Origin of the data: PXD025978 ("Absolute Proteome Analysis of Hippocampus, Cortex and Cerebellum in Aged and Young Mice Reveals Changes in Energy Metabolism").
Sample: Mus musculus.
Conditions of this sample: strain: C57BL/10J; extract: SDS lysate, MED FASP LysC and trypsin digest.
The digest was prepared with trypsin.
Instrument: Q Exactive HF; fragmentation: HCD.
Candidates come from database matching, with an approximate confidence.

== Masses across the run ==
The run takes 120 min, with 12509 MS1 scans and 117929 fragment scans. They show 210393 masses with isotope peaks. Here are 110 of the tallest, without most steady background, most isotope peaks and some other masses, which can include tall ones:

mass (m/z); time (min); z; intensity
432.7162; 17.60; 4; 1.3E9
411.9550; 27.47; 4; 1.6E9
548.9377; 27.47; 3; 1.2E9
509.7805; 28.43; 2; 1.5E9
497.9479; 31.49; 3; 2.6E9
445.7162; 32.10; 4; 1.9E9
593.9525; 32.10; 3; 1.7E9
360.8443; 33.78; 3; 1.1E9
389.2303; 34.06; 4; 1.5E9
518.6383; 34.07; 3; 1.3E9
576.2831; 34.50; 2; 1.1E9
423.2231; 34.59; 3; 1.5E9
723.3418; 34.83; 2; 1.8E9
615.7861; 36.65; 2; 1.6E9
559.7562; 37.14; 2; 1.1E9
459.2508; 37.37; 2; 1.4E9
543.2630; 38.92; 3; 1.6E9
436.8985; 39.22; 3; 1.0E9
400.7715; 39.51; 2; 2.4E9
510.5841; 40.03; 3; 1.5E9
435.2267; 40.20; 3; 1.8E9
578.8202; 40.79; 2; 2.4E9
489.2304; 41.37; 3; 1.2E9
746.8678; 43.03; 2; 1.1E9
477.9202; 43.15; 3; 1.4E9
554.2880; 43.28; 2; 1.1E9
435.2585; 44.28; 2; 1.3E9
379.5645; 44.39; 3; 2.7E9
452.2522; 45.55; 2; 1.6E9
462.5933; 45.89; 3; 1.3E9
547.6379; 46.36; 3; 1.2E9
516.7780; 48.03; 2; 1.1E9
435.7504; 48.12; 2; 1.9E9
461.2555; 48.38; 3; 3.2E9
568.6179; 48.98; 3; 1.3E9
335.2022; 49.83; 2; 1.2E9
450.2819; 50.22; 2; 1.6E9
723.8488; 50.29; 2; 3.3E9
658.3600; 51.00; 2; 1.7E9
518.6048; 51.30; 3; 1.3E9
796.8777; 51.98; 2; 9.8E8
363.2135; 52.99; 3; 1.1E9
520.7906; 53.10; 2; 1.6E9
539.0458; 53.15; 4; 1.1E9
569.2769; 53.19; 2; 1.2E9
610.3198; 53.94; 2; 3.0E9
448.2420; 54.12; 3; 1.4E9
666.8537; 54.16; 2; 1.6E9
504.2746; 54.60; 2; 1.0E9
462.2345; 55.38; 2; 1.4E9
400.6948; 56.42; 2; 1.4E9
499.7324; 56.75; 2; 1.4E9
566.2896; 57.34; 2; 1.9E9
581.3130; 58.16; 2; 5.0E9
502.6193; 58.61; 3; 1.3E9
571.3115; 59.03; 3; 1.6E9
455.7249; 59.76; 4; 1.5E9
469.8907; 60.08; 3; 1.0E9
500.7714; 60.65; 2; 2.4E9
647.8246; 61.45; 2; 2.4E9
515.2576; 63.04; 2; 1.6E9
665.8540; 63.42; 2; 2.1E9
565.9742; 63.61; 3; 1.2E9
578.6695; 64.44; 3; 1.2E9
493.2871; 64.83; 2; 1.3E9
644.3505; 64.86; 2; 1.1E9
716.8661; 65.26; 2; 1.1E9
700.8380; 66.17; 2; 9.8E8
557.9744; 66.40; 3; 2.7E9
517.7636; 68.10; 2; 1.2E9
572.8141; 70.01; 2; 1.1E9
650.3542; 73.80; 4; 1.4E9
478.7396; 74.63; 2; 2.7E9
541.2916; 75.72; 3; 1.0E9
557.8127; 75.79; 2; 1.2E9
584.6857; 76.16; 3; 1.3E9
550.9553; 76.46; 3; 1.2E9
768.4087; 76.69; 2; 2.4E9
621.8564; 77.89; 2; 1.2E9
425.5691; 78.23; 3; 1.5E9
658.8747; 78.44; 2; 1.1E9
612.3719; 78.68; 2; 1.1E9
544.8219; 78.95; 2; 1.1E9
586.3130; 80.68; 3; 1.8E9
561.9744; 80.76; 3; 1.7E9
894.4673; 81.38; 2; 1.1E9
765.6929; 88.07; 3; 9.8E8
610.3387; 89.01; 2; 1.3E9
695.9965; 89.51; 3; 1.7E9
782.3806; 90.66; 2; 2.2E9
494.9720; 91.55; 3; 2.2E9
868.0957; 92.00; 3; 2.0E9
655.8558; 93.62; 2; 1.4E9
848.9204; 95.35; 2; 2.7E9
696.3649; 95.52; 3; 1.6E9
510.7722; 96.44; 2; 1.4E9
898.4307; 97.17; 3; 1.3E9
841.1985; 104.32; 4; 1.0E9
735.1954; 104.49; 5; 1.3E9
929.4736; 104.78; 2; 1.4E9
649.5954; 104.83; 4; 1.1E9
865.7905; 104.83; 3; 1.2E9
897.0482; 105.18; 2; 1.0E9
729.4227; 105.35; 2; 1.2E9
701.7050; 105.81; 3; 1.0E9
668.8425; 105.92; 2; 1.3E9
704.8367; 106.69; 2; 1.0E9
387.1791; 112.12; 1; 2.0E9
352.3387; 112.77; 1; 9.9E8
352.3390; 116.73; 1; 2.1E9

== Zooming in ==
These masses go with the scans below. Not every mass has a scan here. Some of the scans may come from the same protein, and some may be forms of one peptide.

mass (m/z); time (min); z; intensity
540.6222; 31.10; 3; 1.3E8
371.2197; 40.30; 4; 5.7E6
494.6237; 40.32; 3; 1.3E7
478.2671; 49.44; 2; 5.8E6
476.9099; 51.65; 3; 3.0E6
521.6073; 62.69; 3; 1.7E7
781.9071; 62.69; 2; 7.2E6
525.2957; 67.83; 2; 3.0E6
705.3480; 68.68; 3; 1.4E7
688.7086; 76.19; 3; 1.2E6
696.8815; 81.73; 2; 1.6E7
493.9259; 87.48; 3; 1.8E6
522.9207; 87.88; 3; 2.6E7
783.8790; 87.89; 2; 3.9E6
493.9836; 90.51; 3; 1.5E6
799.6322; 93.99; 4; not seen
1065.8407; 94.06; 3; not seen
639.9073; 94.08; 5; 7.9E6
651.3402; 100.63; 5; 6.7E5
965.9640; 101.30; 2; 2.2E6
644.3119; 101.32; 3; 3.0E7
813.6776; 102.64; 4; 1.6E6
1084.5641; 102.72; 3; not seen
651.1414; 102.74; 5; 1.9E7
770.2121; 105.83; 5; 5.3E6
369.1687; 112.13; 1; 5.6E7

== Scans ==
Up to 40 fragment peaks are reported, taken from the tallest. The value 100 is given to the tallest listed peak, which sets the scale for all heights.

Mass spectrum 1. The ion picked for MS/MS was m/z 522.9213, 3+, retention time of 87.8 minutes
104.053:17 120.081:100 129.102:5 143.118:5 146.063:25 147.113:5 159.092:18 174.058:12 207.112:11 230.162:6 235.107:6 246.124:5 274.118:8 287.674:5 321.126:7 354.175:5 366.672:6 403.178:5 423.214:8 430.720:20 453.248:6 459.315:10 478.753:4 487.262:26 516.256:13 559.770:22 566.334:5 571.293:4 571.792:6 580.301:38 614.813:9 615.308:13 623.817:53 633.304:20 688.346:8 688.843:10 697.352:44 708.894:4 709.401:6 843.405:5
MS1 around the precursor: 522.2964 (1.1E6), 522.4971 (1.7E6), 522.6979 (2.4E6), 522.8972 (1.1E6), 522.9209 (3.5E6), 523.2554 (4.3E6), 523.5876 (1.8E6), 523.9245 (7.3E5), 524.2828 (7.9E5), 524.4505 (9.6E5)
Annotated peaks: imm M at 104.05; imm F at 120.08; y1-H2O at 129.10; a1 at 146.06; y1 at 147.11; imm W at 159.09; b1 at 174.06; internal FS-CO at 207.11; y3^2+ at 230.16; internal FS at 235.11; internal SW-CO at 246.12; internal SW at 274.12; y4^2+ at 287.67; b2 at 321.13; y7^2+ at 430.72; y3 at 459.32; y8-NH3^2+ at 478.75; y8^2+ at 487.26; y9-H2O^2+ at 571.29; y9-NH3^2+ at 571.79; y9^2+ at 580.30; y10-H2O^2+ at 614.81; y10-NH3^2+ at 615.31; y10^2+ at 623.82; y11-H2O^2+ at 688.35; y11-NH3^2+ at 688.84; y11^2+ at 697.35; y7-NH3 at 843.41
Proposed peptide: [Acetyl]-MFSWLGNDDRRK (99%)

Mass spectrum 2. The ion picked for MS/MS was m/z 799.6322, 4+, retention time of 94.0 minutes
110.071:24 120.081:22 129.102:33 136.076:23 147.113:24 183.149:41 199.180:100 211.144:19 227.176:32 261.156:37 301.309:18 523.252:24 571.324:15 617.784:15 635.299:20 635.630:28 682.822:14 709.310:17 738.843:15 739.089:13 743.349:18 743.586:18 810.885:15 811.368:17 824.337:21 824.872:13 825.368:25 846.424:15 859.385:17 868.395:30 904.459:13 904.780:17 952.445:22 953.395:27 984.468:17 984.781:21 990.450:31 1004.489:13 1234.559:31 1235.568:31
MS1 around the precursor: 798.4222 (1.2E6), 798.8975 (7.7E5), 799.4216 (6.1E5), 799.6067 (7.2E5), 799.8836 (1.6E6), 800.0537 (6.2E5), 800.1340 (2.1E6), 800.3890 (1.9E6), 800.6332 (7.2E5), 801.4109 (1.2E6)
Annotated peaks: imm H at 110.07; imm F at 120.08; y1-H2O at 129.10; imm Y at 136.08; y1 at 147.11; internal LP-CO at 183.15; a2 at 199.18; internal LP at 211.14; b2 at 227.18; y2 at 261.16; y4 at 523.25; y11^2+ at 617.78; y6 at 709.31; y7 at 824.34; y8 at 953.40; y24^3+ at 990.45; y11 at 1234.56; y11 13C at 1235.57
Proposed peptide: LLPLEEYYRFHEFHSPALEDADFDNK (90%)

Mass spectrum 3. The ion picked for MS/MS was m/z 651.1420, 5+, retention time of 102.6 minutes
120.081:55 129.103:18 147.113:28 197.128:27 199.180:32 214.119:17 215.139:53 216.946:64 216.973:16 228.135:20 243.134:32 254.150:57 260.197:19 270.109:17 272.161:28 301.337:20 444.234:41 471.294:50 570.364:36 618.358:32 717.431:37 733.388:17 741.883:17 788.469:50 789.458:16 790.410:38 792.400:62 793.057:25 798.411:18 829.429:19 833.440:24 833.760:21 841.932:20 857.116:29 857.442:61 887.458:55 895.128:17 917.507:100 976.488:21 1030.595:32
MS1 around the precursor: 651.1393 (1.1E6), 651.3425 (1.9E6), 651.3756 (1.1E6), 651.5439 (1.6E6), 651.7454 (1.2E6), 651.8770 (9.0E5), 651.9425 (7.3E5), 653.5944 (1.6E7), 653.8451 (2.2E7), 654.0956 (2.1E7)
Annotated peaks: imm F at 120.08; y1-H2O at 129.10; y1 at 147.11; a2 at 215.14; b2 at 243.13; y2 at 260.20; internal PGD at 270.11; y8^2+ at 444.23; y4 at 471.29; y5 at 618.36; y6 at 733.39; y7 at 790.41; y21^3+ at 833.44; y22^3+ at 857.12; y22^3+ 13C at 857.44; y8 at 887.46
Proposed peptide: ELVNNLAEIYGRIEREHQISPGDFPNLK (90%)
Likely interfering peptide: GTLIEAFPVLGGK (2+, m/z 651.38): b3 at 272.16; y6 at 570.36; y7 at 717.43; y8 at 788.47; y9 at 917.51; y10 at 1030.60

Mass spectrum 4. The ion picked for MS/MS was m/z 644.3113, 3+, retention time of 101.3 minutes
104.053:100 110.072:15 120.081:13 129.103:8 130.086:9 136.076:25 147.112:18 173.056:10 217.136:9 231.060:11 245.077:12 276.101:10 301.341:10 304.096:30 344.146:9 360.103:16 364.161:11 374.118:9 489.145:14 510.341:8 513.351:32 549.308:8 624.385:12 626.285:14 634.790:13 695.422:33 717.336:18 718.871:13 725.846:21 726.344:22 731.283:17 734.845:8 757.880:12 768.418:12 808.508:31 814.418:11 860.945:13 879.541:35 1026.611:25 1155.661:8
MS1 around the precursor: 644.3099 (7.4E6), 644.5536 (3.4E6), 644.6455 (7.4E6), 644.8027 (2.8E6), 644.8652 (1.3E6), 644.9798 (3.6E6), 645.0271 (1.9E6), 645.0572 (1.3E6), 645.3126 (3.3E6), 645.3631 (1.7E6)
Annotated peaks: imm M at 104.05; imm H at 110.07; imm F at 120.08; y1-H2O at 129.10; y1-NH3 at 130.09; y1 at 147.11; b2 at 173.06; internal DD at 231.06; internal DE at 245.08; a3 at 276.10; b3 at 304.10; internal LDD at 344.15; internal DDE at 360.10; internal DEE at 374.12; internal DDEE at 489.15; y4 at 510.34; y5 at 624.39; y6 at 695.42; y13^2+ at 757.88; y7 at 808.51; y14^2+ at 814.42; y8 at 879.54; y9 at 1026.61; y10 at 1155.66
Proposed peptide: DGMLDDEEFALANHLIK (99%)

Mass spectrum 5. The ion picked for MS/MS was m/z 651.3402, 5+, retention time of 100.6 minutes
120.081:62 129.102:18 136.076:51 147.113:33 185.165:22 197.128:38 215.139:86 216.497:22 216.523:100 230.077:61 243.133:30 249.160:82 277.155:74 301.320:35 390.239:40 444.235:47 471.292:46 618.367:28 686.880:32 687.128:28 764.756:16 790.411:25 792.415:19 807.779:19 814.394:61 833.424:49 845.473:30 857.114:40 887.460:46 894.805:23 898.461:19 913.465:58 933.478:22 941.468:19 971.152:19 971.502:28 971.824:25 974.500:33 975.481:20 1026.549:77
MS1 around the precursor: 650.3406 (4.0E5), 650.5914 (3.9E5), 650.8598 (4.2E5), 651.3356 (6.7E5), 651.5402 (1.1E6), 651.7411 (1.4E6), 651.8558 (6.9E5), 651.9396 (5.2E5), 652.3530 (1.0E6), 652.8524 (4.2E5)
Annotated peaks: imm F at 120.08; y1-H2O at 129.10; imm Y at 136.08; y1 at 147.11; a2 at 215.14; b2 at 243.13; y8^2+ at 444.24; y4 at 471.29; y5 at 618.37; y7 at 790.41; y21^3+ at 833.42; y22^3+ at 857.11; y8 at 887.46; y23^3+ at 894.81; y25^3+ at 971.15; y9 at 974.50
Proposed peptide: ELVN[Deamidated]NLAEIYGRIEREHQISPGDFPNLK (35%); alternatively ELVNN[Deamidated]LAEIYGRIEREHQISPGDFPNLK (30%); alternatively ELVNNLAEIYGRIEREHQISPGDFPNLK at M+1 (15%); alternatively something unlisted (20%)

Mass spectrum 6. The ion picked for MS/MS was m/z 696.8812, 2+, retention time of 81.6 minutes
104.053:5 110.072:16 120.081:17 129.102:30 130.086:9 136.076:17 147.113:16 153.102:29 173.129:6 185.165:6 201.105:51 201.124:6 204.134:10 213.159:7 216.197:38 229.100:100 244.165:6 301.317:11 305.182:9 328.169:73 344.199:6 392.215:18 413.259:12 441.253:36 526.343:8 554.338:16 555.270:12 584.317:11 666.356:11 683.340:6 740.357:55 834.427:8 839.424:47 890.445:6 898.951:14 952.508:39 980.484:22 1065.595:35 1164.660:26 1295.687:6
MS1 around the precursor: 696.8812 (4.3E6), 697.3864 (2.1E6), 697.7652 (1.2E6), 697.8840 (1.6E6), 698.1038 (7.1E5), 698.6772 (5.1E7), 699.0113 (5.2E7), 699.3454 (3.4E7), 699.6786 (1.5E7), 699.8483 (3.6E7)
Annotated peaks: imm M at 104.05; y1-H2O at 129.10; y1-NH3 at 130.09; imm Y at 136.08; y1 at 147.11; internal VL-CO at 185.17; a2 at 201.11; y2 at 204.13; internal VL at 213.16; b2 at 229.10; y3 at 305.18; b3 at 328.17; internal MVL at 344.20; y4 at 392.22; a4 at 413.26; b4 at 441.25; a5 at 526.34; b5 at 554.34; y6 at 683.34; y7 at 740.36; y8 at 839.42; y9 at 952.51; y10 at 1065.60; y11 at 1164.66
Proposed peptide: PMVLLVGQYSTGK (99%)

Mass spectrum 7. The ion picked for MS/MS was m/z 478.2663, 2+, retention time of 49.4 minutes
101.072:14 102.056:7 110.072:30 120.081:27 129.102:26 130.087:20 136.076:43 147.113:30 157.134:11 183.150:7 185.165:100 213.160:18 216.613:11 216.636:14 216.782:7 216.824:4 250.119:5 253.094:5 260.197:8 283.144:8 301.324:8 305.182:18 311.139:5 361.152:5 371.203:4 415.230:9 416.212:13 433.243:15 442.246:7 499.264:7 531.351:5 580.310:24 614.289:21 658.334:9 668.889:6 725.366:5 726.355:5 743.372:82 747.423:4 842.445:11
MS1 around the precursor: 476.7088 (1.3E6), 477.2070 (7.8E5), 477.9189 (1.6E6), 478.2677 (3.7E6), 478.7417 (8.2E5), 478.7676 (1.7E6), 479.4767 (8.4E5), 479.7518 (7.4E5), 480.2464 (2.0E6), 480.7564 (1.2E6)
Annotated peaks: imm Q at 101.07; imm F at 120.08; y1-H2O at 129.10; y1-NH3 at 130.09; imm Y at 136.08; y1 at 147.11; a2 at 185.17; b2 at 213.16; internal YF-CO at 283.14; y3 at 305.18; internal YF at 311.14; y4-H2O at 415.23; y4-NH3 at 416.21; y4 at 433.24; y5 at 580.31; y6-H2O at 725.37; y6 at 743.37; y7 at 842.45
Proposed peptide: LVYFQGTK (99%)

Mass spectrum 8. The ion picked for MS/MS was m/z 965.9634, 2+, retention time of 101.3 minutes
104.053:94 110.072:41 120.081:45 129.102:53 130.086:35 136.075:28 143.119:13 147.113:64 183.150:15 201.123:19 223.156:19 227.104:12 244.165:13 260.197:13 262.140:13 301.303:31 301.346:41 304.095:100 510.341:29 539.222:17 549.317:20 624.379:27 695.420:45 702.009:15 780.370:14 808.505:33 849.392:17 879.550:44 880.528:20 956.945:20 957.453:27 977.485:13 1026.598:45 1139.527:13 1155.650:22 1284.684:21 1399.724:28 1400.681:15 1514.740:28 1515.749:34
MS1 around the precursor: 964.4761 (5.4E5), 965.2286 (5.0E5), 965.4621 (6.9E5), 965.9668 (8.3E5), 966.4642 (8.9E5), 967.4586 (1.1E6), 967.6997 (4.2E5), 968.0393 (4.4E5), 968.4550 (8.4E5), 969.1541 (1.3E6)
Same neutral mass as scan 4, in a different charge state and at about the same time. The peaks in common include that scan's y1, y4, y5, y6, y7, y8, y9 and y10.
Annotated peaks: imm M at 104.05; imm H at 110.07; imm F at 120.08; y1-H2O at 129.10; y1-NH3 at 130.09; y1 at 147.11; y2 at 260.20; b3 at 304.10; y4 at 510.34; y5 at 624.38; y6 at 695.42; y7 at 808.51; y8 at 879.55; precursor-H2O^2+ at 956.95; precursor-NH3^2+ at 957.45; y9 at 1026.60; y10 at 1155.65; y11 at 1284.68; y12 at 1399.72; y13 at 1514.74; y13 13C at 1515.75
Proposed peptide: DGMLDDEEFALANHLIK (99%)

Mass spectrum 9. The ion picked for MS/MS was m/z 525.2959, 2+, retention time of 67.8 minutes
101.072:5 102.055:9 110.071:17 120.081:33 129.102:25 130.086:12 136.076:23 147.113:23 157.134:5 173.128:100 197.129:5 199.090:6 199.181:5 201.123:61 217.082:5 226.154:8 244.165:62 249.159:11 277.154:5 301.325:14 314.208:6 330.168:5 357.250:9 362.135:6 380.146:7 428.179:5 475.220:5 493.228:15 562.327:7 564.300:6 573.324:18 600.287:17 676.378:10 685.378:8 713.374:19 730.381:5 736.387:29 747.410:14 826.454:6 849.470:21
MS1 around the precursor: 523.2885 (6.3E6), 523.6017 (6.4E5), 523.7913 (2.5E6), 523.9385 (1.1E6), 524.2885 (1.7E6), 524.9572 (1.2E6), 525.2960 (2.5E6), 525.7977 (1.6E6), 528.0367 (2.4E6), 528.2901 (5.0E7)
Annotated peaks: imm E at 102.06; y1-H2O at 129.10; y1-NH3 at 130.09; imm Y at 136.08; y1 at 147.11; a2 at 173.13; b2 at 201.12; internal SE at 217.08; y2-H2O at 226.15; y2 at 244.17; internal LY-CO at 249.16; internal LY at 277.15; b3 at 314.21; internal SEI at 330.17; y3 at 357.25; internal YSE-H2O at 362.14; internal YSE at 380.15; internal LYSE at 493.23; b5 at 564.30; y5 at 573.32; y6 at 736.39; y7 at 849.47
Proposed peptide: SLLYSEIPK (99%)

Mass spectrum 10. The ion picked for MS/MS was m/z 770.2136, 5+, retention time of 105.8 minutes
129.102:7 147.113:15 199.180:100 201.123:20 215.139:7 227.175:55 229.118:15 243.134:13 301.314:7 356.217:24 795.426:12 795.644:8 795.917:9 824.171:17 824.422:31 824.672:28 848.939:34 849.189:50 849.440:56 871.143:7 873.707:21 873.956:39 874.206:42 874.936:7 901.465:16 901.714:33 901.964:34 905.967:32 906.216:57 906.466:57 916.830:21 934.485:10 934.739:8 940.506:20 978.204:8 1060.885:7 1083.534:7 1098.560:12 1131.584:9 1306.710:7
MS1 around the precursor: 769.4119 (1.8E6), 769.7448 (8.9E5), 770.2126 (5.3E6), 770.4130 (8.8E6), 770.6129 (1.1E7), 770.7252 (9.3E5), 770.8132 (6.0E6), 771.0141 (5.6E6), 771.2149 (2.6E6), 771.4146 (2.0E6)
Annotated peaks: y1-H2O at 129.10; y1 at 147.11; a2 at 199.18; b2 at 227.18; b3 at 356.22; y22^3+ at 871.14; y23^3+ at 916.83; y24^3+ at 940.51; y25^3+ at 978.20; y28^3+ at 1098.56; y29^3+ at 1131.58
Proposed peptide: LLEVVDDMLAHDIAQLMVLVRQEETQRPVQMVK (90%)

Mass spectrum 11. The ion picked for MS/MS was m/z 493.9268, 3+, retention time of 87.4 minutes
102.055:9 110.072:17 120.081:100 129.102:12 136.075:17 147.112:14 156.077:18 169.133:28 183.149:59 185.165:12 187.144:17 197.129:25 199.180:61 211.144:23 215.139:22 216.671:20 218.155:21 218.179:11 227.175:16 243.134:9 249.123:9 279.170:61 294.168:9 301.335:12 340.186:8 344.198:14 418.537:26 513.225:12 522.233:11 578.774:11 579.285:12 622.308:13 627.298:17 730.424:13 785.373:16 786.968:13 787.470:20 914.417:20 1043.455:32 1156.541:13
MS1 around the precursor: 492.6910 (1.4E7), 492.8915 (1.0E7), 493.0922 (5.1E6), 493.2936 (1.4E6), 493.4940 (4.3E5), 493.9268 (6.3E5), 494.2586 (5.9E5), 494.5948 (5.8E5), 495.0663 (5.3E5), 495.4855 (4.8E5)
Annotated peaks: imm E at 102.06; imm H at 110.07; imm F at 120.08; imm Y at 136.08; y1 at 156.08; internal LP-CO at 183.15; a2 at 199.18; internal LP at 211.14; internal LE-CO at 215.14; b2 at 227.18; internal LE at 243.13; internal PLE at 340.19; y9^3+ at 418.54; y7-H2O^2+ at 513.23; y7^2+ at 522.23; y8^2+ at 578.77; y4 at 622.31; y9^2+ at 627.30; y5 at 785.37; y6 at 914.42; y7 at 1043.46; y8 at 1156.54
Proposed peptide: LLPLEEYYRFH (99%)

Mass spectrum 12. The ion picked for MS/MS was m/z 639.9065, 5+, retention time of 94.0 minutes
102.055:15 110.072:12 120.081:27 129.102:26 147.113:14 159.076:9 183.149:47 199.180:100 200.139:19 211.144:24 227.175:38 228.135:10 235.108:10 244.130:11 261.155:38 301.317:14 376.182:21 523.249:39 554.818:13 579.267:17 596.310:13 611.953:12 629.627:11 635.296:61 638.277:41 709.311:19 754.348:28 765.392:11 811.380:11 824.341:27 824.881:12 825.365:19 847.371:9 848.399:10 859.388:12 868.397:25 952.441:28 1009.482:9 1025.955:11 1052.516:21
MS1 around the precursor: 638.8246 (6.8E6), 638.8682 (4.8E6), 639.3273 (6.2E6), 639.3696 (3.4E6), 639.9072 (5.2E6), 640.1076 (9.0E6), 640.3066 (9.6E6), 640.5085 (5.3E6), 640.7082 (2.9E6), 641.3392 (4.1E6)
The same neutral mass as scan 2, in a different charge state and at about the same time. Shared peaks include scan 2's b2, y1, y2, y4, y6 and y7.
Annotated peaks: imm E at 102.06; imm H at 110.07; imm F at 120.08; y1-H2O at 129.10; y1 at 147.11; internal LP-CO at 183.15; a2 at 199.18; internal LP at 211.14; b2 at 227.18; y2-NH3 at 244.13; y2 at 261.16; y3 at 376.18; y4 at 523.25; y5 at 638.28; y6 at 709.31; y7 at 824.34
Proposed peptide: LLPLEEYYRFHEFHSPALEDADFDNK (90%)

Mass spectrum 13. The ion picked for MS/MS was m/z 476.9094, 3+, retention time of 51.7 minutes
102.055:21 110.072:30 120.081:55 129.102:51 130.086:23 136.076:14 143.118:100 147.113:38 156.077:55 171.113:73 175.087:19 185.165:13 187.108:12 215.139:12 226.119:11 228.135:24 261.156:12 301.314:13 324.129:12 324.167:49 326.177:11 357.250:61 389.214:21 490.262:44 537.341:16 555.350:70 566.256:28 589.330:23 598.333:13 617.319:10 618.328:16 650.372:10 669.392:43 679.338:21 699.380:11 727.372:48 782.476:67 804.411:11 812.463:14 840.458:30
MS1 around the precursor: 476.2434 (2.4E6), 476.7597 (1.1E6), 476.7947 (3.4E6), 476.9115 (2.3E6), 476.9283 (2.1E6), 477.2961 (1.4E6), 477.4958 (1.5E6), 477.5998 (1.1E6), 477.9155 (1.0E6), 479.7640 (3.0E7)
Annotated peaks: imm E at 102.06; imm H at 110.07; y1 at 156.08; a2 at 215.14; y3 at 324.17; b5 at 566.26; b6 at 679.34
Proposed peptide: LEGHELPSELPAH (70%); alternatively something unlisted (30%)

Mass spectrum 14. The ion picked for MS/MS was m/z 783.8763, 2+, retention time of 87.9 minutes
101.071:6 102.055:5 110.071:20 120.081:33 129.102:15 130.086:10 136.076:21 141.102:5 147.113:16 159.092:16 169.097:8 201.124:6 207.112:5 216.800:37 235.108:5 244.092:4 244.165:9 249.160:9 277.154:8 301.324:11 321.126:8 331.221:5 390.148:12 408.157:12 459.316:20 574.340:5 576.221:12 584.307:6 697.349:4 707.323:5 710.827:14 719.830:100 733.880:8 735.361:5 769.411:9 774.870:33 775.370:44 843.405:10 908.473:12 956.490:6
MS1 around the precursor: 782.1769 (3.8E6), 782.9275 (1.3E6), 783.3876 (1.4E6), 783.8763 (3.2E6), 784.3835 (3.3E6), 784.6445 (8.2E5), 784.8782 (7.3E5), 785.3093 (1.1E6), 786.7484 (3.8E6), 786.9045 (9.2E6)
Same neutral mass as scan 1, in a different charge state and at about the same time. The peaks in common include scan 1's b2, y1, y3 and y11^2+.
Annotated peaks: imm F at 120.08; y1-H2O at 129.10; y1-NH3 at 130.09; y1 at 147.11; imm W at 159.09; internal FS-CO at 207.11; internal FS at 235.11; b2 at 321.13; b3-H2O at 390.15; b3 at 408.16; y3 at 459.32; y4 at 574.34; b4-H2O at 576.22; y11^2+ at 697.35; b5 at 707.32; b11^2+ at 710.83; precursor-H2O^2+ at 774.87; precursor-NH3^2+ at 775.37; y7-NH3 at 843.41; y8-NH3 at 956.49
Proposed peptide: [Acetyl]-MFSWLGNDDRRK (99%)

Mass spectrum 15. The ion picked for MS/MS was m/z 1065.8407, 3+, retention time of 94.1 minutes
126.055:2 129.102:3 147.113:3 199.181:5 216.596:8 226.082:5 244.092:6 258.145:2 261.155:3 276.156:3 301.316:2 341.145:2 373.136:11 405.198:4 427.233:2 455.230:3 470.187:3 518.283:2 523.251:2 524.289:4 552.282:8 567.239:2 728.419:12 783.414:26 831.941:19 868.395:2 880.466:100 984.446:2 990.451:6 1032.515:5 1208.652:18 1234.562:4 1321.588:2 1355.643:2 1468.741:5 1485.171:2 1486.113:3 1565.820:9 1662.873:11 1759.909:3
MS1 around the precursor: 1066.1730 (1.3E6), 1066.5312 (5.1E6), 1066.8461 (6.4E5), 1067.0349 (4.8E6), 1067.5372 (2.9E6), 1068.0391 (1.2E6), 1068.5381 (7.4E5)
The same neutral mass as scan 2, in a different charge state and at about the same time. Shared peaks include scan 2's y1, y2, y4, y11 and y24^3+.
Annotated peaks: y1-H2O at 129.10; y1 at 147.11; a2 at 199.18; y2 at 261.16; y4 at 523.25; y24^3+ at 990.45; y11 at 1234.56; y12 at 1321.59; y24^2+ at 1485.17
Proposed peptide: LLPLEEYYRFHEFHSPALEDADFDNK (60%); alternatively something unlisted (40%)

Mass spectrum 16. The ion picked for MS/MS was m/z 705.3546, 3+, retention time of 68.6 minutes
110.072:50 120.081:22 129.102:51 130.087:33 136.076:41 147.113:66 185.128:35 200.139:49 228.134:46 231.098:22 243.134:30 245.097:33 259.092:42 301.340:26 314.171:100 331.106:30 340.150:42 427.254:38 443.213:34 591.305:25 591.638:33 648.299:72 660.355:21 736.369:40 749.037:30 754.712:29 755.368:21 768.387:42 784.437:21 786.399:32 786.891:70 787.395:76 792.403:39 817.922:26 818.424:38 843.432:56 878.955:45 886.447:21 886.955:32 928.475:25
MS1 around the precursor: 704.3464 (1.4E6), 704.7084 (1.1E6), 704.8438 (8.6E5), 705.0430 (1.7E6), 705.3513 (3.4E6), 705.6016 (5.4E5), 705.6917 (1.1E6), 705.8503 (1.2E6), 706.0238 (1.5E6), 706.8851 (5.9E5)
Annotated peaks: imm H at 110.07; y1-H2O at 129.10; y1-NH3 at 130.09; y1 at 147.11; a2 at 231.10; b2 at 259.09; b3-H2O at 340.15; y10-NH3^2+ at 591.31; y13^2+ at 736.37; y7 at 784.44; y14^2+ at 786.89; b8 at 787.40; y15^2+ at 843.43; y16^2+ at 878.96; y17^2+ at 928.48
Proposed peptide: EEVALTSGEWEVLSRHGSK (90%)

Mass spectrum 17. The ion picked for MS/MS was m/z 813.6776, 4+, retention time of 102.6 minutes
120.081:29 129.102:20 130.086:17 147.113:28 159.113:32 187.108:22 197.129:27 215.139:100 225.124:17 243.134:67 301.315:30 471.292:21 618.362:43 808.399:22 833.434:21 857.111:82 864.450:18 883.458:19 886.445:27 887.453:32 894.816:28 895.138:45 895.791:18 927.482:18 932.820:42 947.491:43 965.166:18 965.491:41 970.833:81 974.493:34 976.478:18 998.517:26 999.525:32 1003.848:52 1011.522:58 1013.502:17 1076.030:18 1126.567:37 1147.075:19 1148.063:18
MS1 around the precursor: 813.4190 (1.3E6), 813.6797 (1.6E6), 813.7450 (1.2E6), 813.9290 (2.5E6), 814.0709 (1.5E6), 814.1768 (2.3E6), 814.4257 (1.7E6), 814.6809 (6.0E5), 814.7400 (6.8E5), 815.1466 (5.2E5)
The same neutral mass as scan 3, in a different charge state and at about the same time. The peaks in common include that scan's b2, y1, y4, y5, y21^3+ and y22^3+.
Annotated peaks: imm F at 120.08; y1-H2O at 129.10; y1-NH3 at 130.09; y1 at 147.11; a2 at 215.14; b2-H2O at 225.12; b2 at 243.13; y4 at 471.29; y5 at 618.36; y21^3+ at 833.43; y22^3+ at 857.11; b8 at 883.46; y24^3+ at 932.82; y25^3+ at 970.83; y9 at 974.49; y26^3+ at 1003.85
Proposed peptide: ELVNNLAEIYGRIEREHQISPGDFPNLK (90%)

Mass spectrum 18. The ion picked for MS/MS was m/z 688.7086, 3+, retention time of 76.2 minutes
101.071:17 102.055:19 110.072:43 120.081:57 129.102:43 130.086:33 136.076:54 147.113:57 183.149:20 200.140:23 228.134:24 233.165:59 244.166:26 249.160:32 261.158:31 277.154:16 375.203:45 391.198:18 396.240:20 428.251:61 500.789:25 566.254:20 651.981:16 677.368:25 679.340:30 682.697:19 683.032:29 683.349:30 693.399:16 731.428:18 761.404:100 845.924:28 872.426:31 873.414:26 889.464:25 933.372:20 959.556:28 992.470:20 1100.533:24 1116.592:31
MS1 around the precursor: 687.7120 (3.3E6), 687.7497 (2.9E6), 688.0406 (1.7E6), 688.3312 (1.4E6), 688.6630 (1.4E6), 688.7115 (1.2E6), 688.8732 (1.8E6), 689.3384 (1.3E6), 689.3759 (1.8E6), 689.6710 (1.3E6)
Annotated peaks: imm E at 102.06; imm H at 110.07; y1-H2O at 129.10; y1-NH3 at 130.09; y1 at 147.11; y7^2+ at 396.24; y4 at 428.25; b5 at 566.25; b6 at 679.34; precursor-H2O^3+ at 682.70; precursor-NH3^3+ at 683.03; y13^2+ at 693.40; y9 at 959.56; b9 at 992.47
Proposed peptide: LEGHELPSELPAHLLPPSK (90%)
Likely interfering peptide: FINLQPSTLTDK (2+, m/z 688.88): b2 at 261.16; b3 at 375.20; y7 at 761.40; y8 at 889.46; y10 at 1116.59

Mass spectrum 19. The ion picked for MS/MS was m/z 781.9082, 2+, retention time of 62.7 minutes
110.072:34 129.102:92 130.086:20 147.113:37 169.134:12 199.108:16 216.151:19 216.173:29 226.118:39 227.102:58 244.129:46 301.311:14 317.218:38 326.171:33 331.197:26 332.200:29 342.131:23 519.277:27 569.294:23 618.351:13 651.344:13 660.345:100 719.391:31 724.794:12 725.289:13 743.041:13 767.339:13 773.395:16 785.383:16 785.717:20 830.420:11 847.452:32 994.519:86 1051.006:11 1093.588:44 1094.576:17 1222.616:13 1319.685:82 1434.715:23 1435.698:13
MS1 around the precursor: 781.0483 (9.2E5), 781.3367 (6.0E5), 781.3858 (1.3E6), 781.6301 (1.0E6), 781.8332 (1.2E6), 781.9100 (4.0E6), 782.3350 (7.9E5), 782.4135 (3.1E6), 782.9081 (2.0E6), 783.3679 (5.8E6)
Annotated peaks: y1-H2O at 129.10; y1-NH3 at 130.09; y1 at 147.11; b2-H2O at 226.12; b2-NH3 at 227.10; b2 at 244.13; y3 at 317.22; internal PEV at 326.17; internal DPE at 342.13; y5 at 519.28; b5 at 569.29; y6 at 618.35; y12-H2O^2+ at 651.34; y12^2+ at 660.35; y7 at 719.39; precursor-NH3^2+ at 773.40; y8-NH3 at 830.42; y8 at 847.45; y9 at 994.52; y10 at 1093.59; y12 at 1319.69; y13 at 1434.72
Proposed peptide: KDPEVFQTVSDGLK (99%)

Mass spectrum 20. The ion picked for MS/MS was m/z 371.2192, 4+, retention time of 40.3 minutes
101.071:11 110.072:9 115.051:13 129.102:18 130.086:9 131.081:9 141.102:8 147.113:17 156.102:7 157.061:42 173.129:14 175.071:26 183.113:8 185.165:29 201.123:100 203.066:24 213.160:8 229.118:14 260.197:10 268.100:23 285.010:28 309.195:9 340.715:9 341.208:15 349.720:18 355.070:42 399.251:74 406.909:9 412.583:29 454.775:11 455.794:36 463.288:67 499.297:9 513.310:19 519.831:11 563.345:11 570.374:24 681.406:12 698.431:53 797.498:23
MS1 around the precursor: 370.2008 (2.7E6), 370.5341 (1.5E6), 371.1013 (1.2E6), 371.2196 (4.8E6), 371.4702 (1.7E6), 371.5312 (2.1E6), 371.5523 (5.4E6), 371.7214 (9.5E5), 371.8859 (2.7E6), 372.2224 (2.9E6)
Annotated peaks: imm Q at 101.07; y1-H2O at 129.10; y1-NH3 at 130.09; y1 at 147.11; a2 at 201.12; b2 at 229.12; y8^3+ at 309.20; y8-NH3^2+ at 454.78; y8^2+ at 463.29; y9^2+ at 519.83; y10^2+ at 563.35
Proposed peptide: DIQSLPRNAALRK (90%)

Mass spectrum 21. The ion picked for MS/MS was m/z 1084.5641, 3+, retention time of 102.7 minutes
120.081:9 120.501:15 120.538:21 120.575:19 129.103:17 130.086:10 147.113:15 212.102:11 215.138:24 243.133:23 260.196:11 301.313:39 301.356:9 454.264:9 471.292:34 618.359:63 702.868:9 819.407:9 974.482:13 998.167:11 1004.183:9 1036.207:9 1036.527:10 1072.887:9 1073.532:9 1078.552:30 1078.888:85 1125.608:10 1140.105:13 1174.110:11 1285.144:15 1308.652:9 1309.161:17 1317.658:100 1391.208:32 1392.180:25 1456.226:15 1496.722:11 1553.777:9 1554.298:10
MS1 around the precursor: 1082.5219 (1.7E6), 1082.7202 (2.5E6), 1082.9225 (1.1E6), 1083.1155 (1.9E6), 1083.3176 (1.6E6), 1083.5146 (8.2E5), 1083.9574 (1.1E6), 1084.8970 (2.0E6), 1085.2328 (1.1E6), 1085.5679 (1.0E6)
The same neutral mass as scan 3, at another charge and at about the same time. Shared peaks include scan 3's b2, y1, y2, y4 and y5.
Annotated peaks: imm F at 120.08; y1-H2O at 129.10; y1-NH3 at 130.09; y1 at 147.11; internal PN at 212.10; a2 at 215.14; b2 at 243.13; y2 at 260.20; y4-NH3 at 454.26; y4 at 471.29; y5 at 618.36; y14^2+ at 819.41; y9 at 974.48; precursor-H2O^3+ at 1078.55; precursor-NH3^3+ at 1078.89; b20-H2O^2+ at 1174.11; y22^2+ at 1285.14; b23-H2O^2+ at 1308.65; b23-NH3^2+ at 1309.16; b23^2+ at 1317.66; b24^2+ at 1391.21; b26^2+ at 1496.72
Proposed peptide: ELVNNLAEIYGRIEREHQISPGDFPNLK (90%)

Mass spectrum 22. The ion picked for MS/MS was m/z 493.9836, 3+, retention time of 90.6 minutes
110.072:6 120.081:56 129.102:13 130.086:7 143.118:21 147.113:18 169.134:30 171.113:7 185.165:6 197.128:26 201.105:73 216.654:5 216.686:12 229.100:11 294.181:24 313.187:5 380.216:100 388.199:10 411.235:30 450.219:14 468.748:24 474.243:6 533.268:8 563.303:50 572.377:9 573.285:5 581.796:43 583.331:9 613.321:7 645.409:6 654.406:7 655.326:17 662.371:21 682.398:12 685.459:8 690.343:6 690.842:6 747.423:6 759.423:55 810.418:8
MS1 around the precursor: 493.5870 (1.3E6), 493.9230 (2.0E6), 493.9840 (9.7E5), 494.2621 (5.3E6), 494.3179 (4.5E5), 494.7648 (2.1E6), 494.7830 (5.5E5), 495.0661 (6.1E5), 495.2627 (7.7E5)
Annotated peaks: y1-H2O at 129.10; y1-NH3 at 130.09; y1 at 147.11; y5 at 572.38; b6 at 583.33; a7 at 654.41; b7 at 682.40; y6 at 685.46
Proposed peptide: ARLQGGVLLAQILK (90%)

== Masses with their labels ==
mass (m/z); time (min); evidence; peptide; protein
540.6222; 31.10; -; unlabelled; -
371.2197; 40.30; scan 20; DIQSLPRNAALRK; Ehd3 (or a close relative)
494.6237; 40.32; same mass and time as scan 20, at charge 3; DIQSLPRNAALRK; Ehd3 (or a close relative)
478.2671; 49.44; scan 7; LVYFQGTK; Dpp9
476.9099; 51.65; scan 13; LEGHELPSELPAH (uncertain); Ehd3, if the peptide is right
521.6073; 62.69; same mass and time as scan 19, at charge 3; KDPEVFQTVSDGLK; Ehd3
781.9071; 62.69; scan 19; KDPEVFQTVSDGLK; Ehd3
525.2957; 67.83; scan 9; SLLYSEIPK; Dpp9
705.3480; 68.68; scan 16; EEVALTSGEWEVLSRHGSK; Dpp9
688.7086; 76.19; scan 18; LEGHELPSELPAHLLPPSK; Ehd3
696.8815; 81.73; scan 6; PMVLLVGQYSTGK; Ehd3 (or a close relative)
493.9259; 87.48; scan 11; LLPLEEYYRFH; Ehd3
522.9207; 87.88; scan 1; [Acetyl]-MFSWLGNDDRRK; Ehd3
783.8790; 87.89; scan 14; [Acetyl]-MFSWLGNDDRRK; Ehd3
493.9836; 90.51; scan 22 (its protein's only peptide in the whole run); ARLQGGVLLAQILK; Acp2 (rests on one peptide)
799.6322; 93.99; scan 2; LLPLEEYYRFHEFHSPALEDADFDNK; Ehd3
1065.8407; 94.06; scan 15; LLPLEEYYRFHEFHSPALEDADFDNK (uncertain); Ehd3, if the peptide is right
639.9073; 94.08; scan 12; LLPLEEYYRFHEFHSPALEDADFDNK; Ehd3
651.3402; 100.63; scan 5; ELVN[Deamidated]NLAEIYGRIEREHQISPGDFPNLK (modification uncertain); Ehd3
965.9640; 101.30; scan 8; DGMLDDEEFALANHLIK; Ehd3
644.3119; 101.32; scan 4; DGMLDDEEFALANHLIK; Ehd3
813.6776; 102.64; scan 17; ELVNNLAEIYGRIEREHQISPGDFPNLK; Ehd3
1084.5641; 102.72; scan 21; ELVNNLAEIYGRIEREHQISPGDFPNLK; Ehd3
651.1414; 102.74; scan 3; ELVNNLAEIYGRIEREHQISPGDFPNLK; Ehd3
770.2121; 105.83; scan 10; LLEVVDDMLAHDIAQLMVLVRQEETQRPVQMVK; Ehd3
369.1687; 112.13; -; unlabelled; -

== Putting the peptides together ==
- Scans 1, 2, 3, 4, 5, 6, 8, 10, 11, 12, 14, 17, 18, 19, 20 and 21: 10 peptides of EH domain-containing protein 3 (Ehd3, Q9QXY6). These scans cover residues 1-26, 33-71, 281-293, 330-357, 378-410, 493-509 and 512-530 of its 535 residues. 2 of the peptides could also come from a close relative. Scans 13 and 15 may belong here too.
- Scans 7, 9 and 16: 3 peptides of Dipeptidyl peptidase 9 (Dpp9, Q8BVG4). These scans cover residues 84-92, 484-502 and 511-518 of its 862 residues.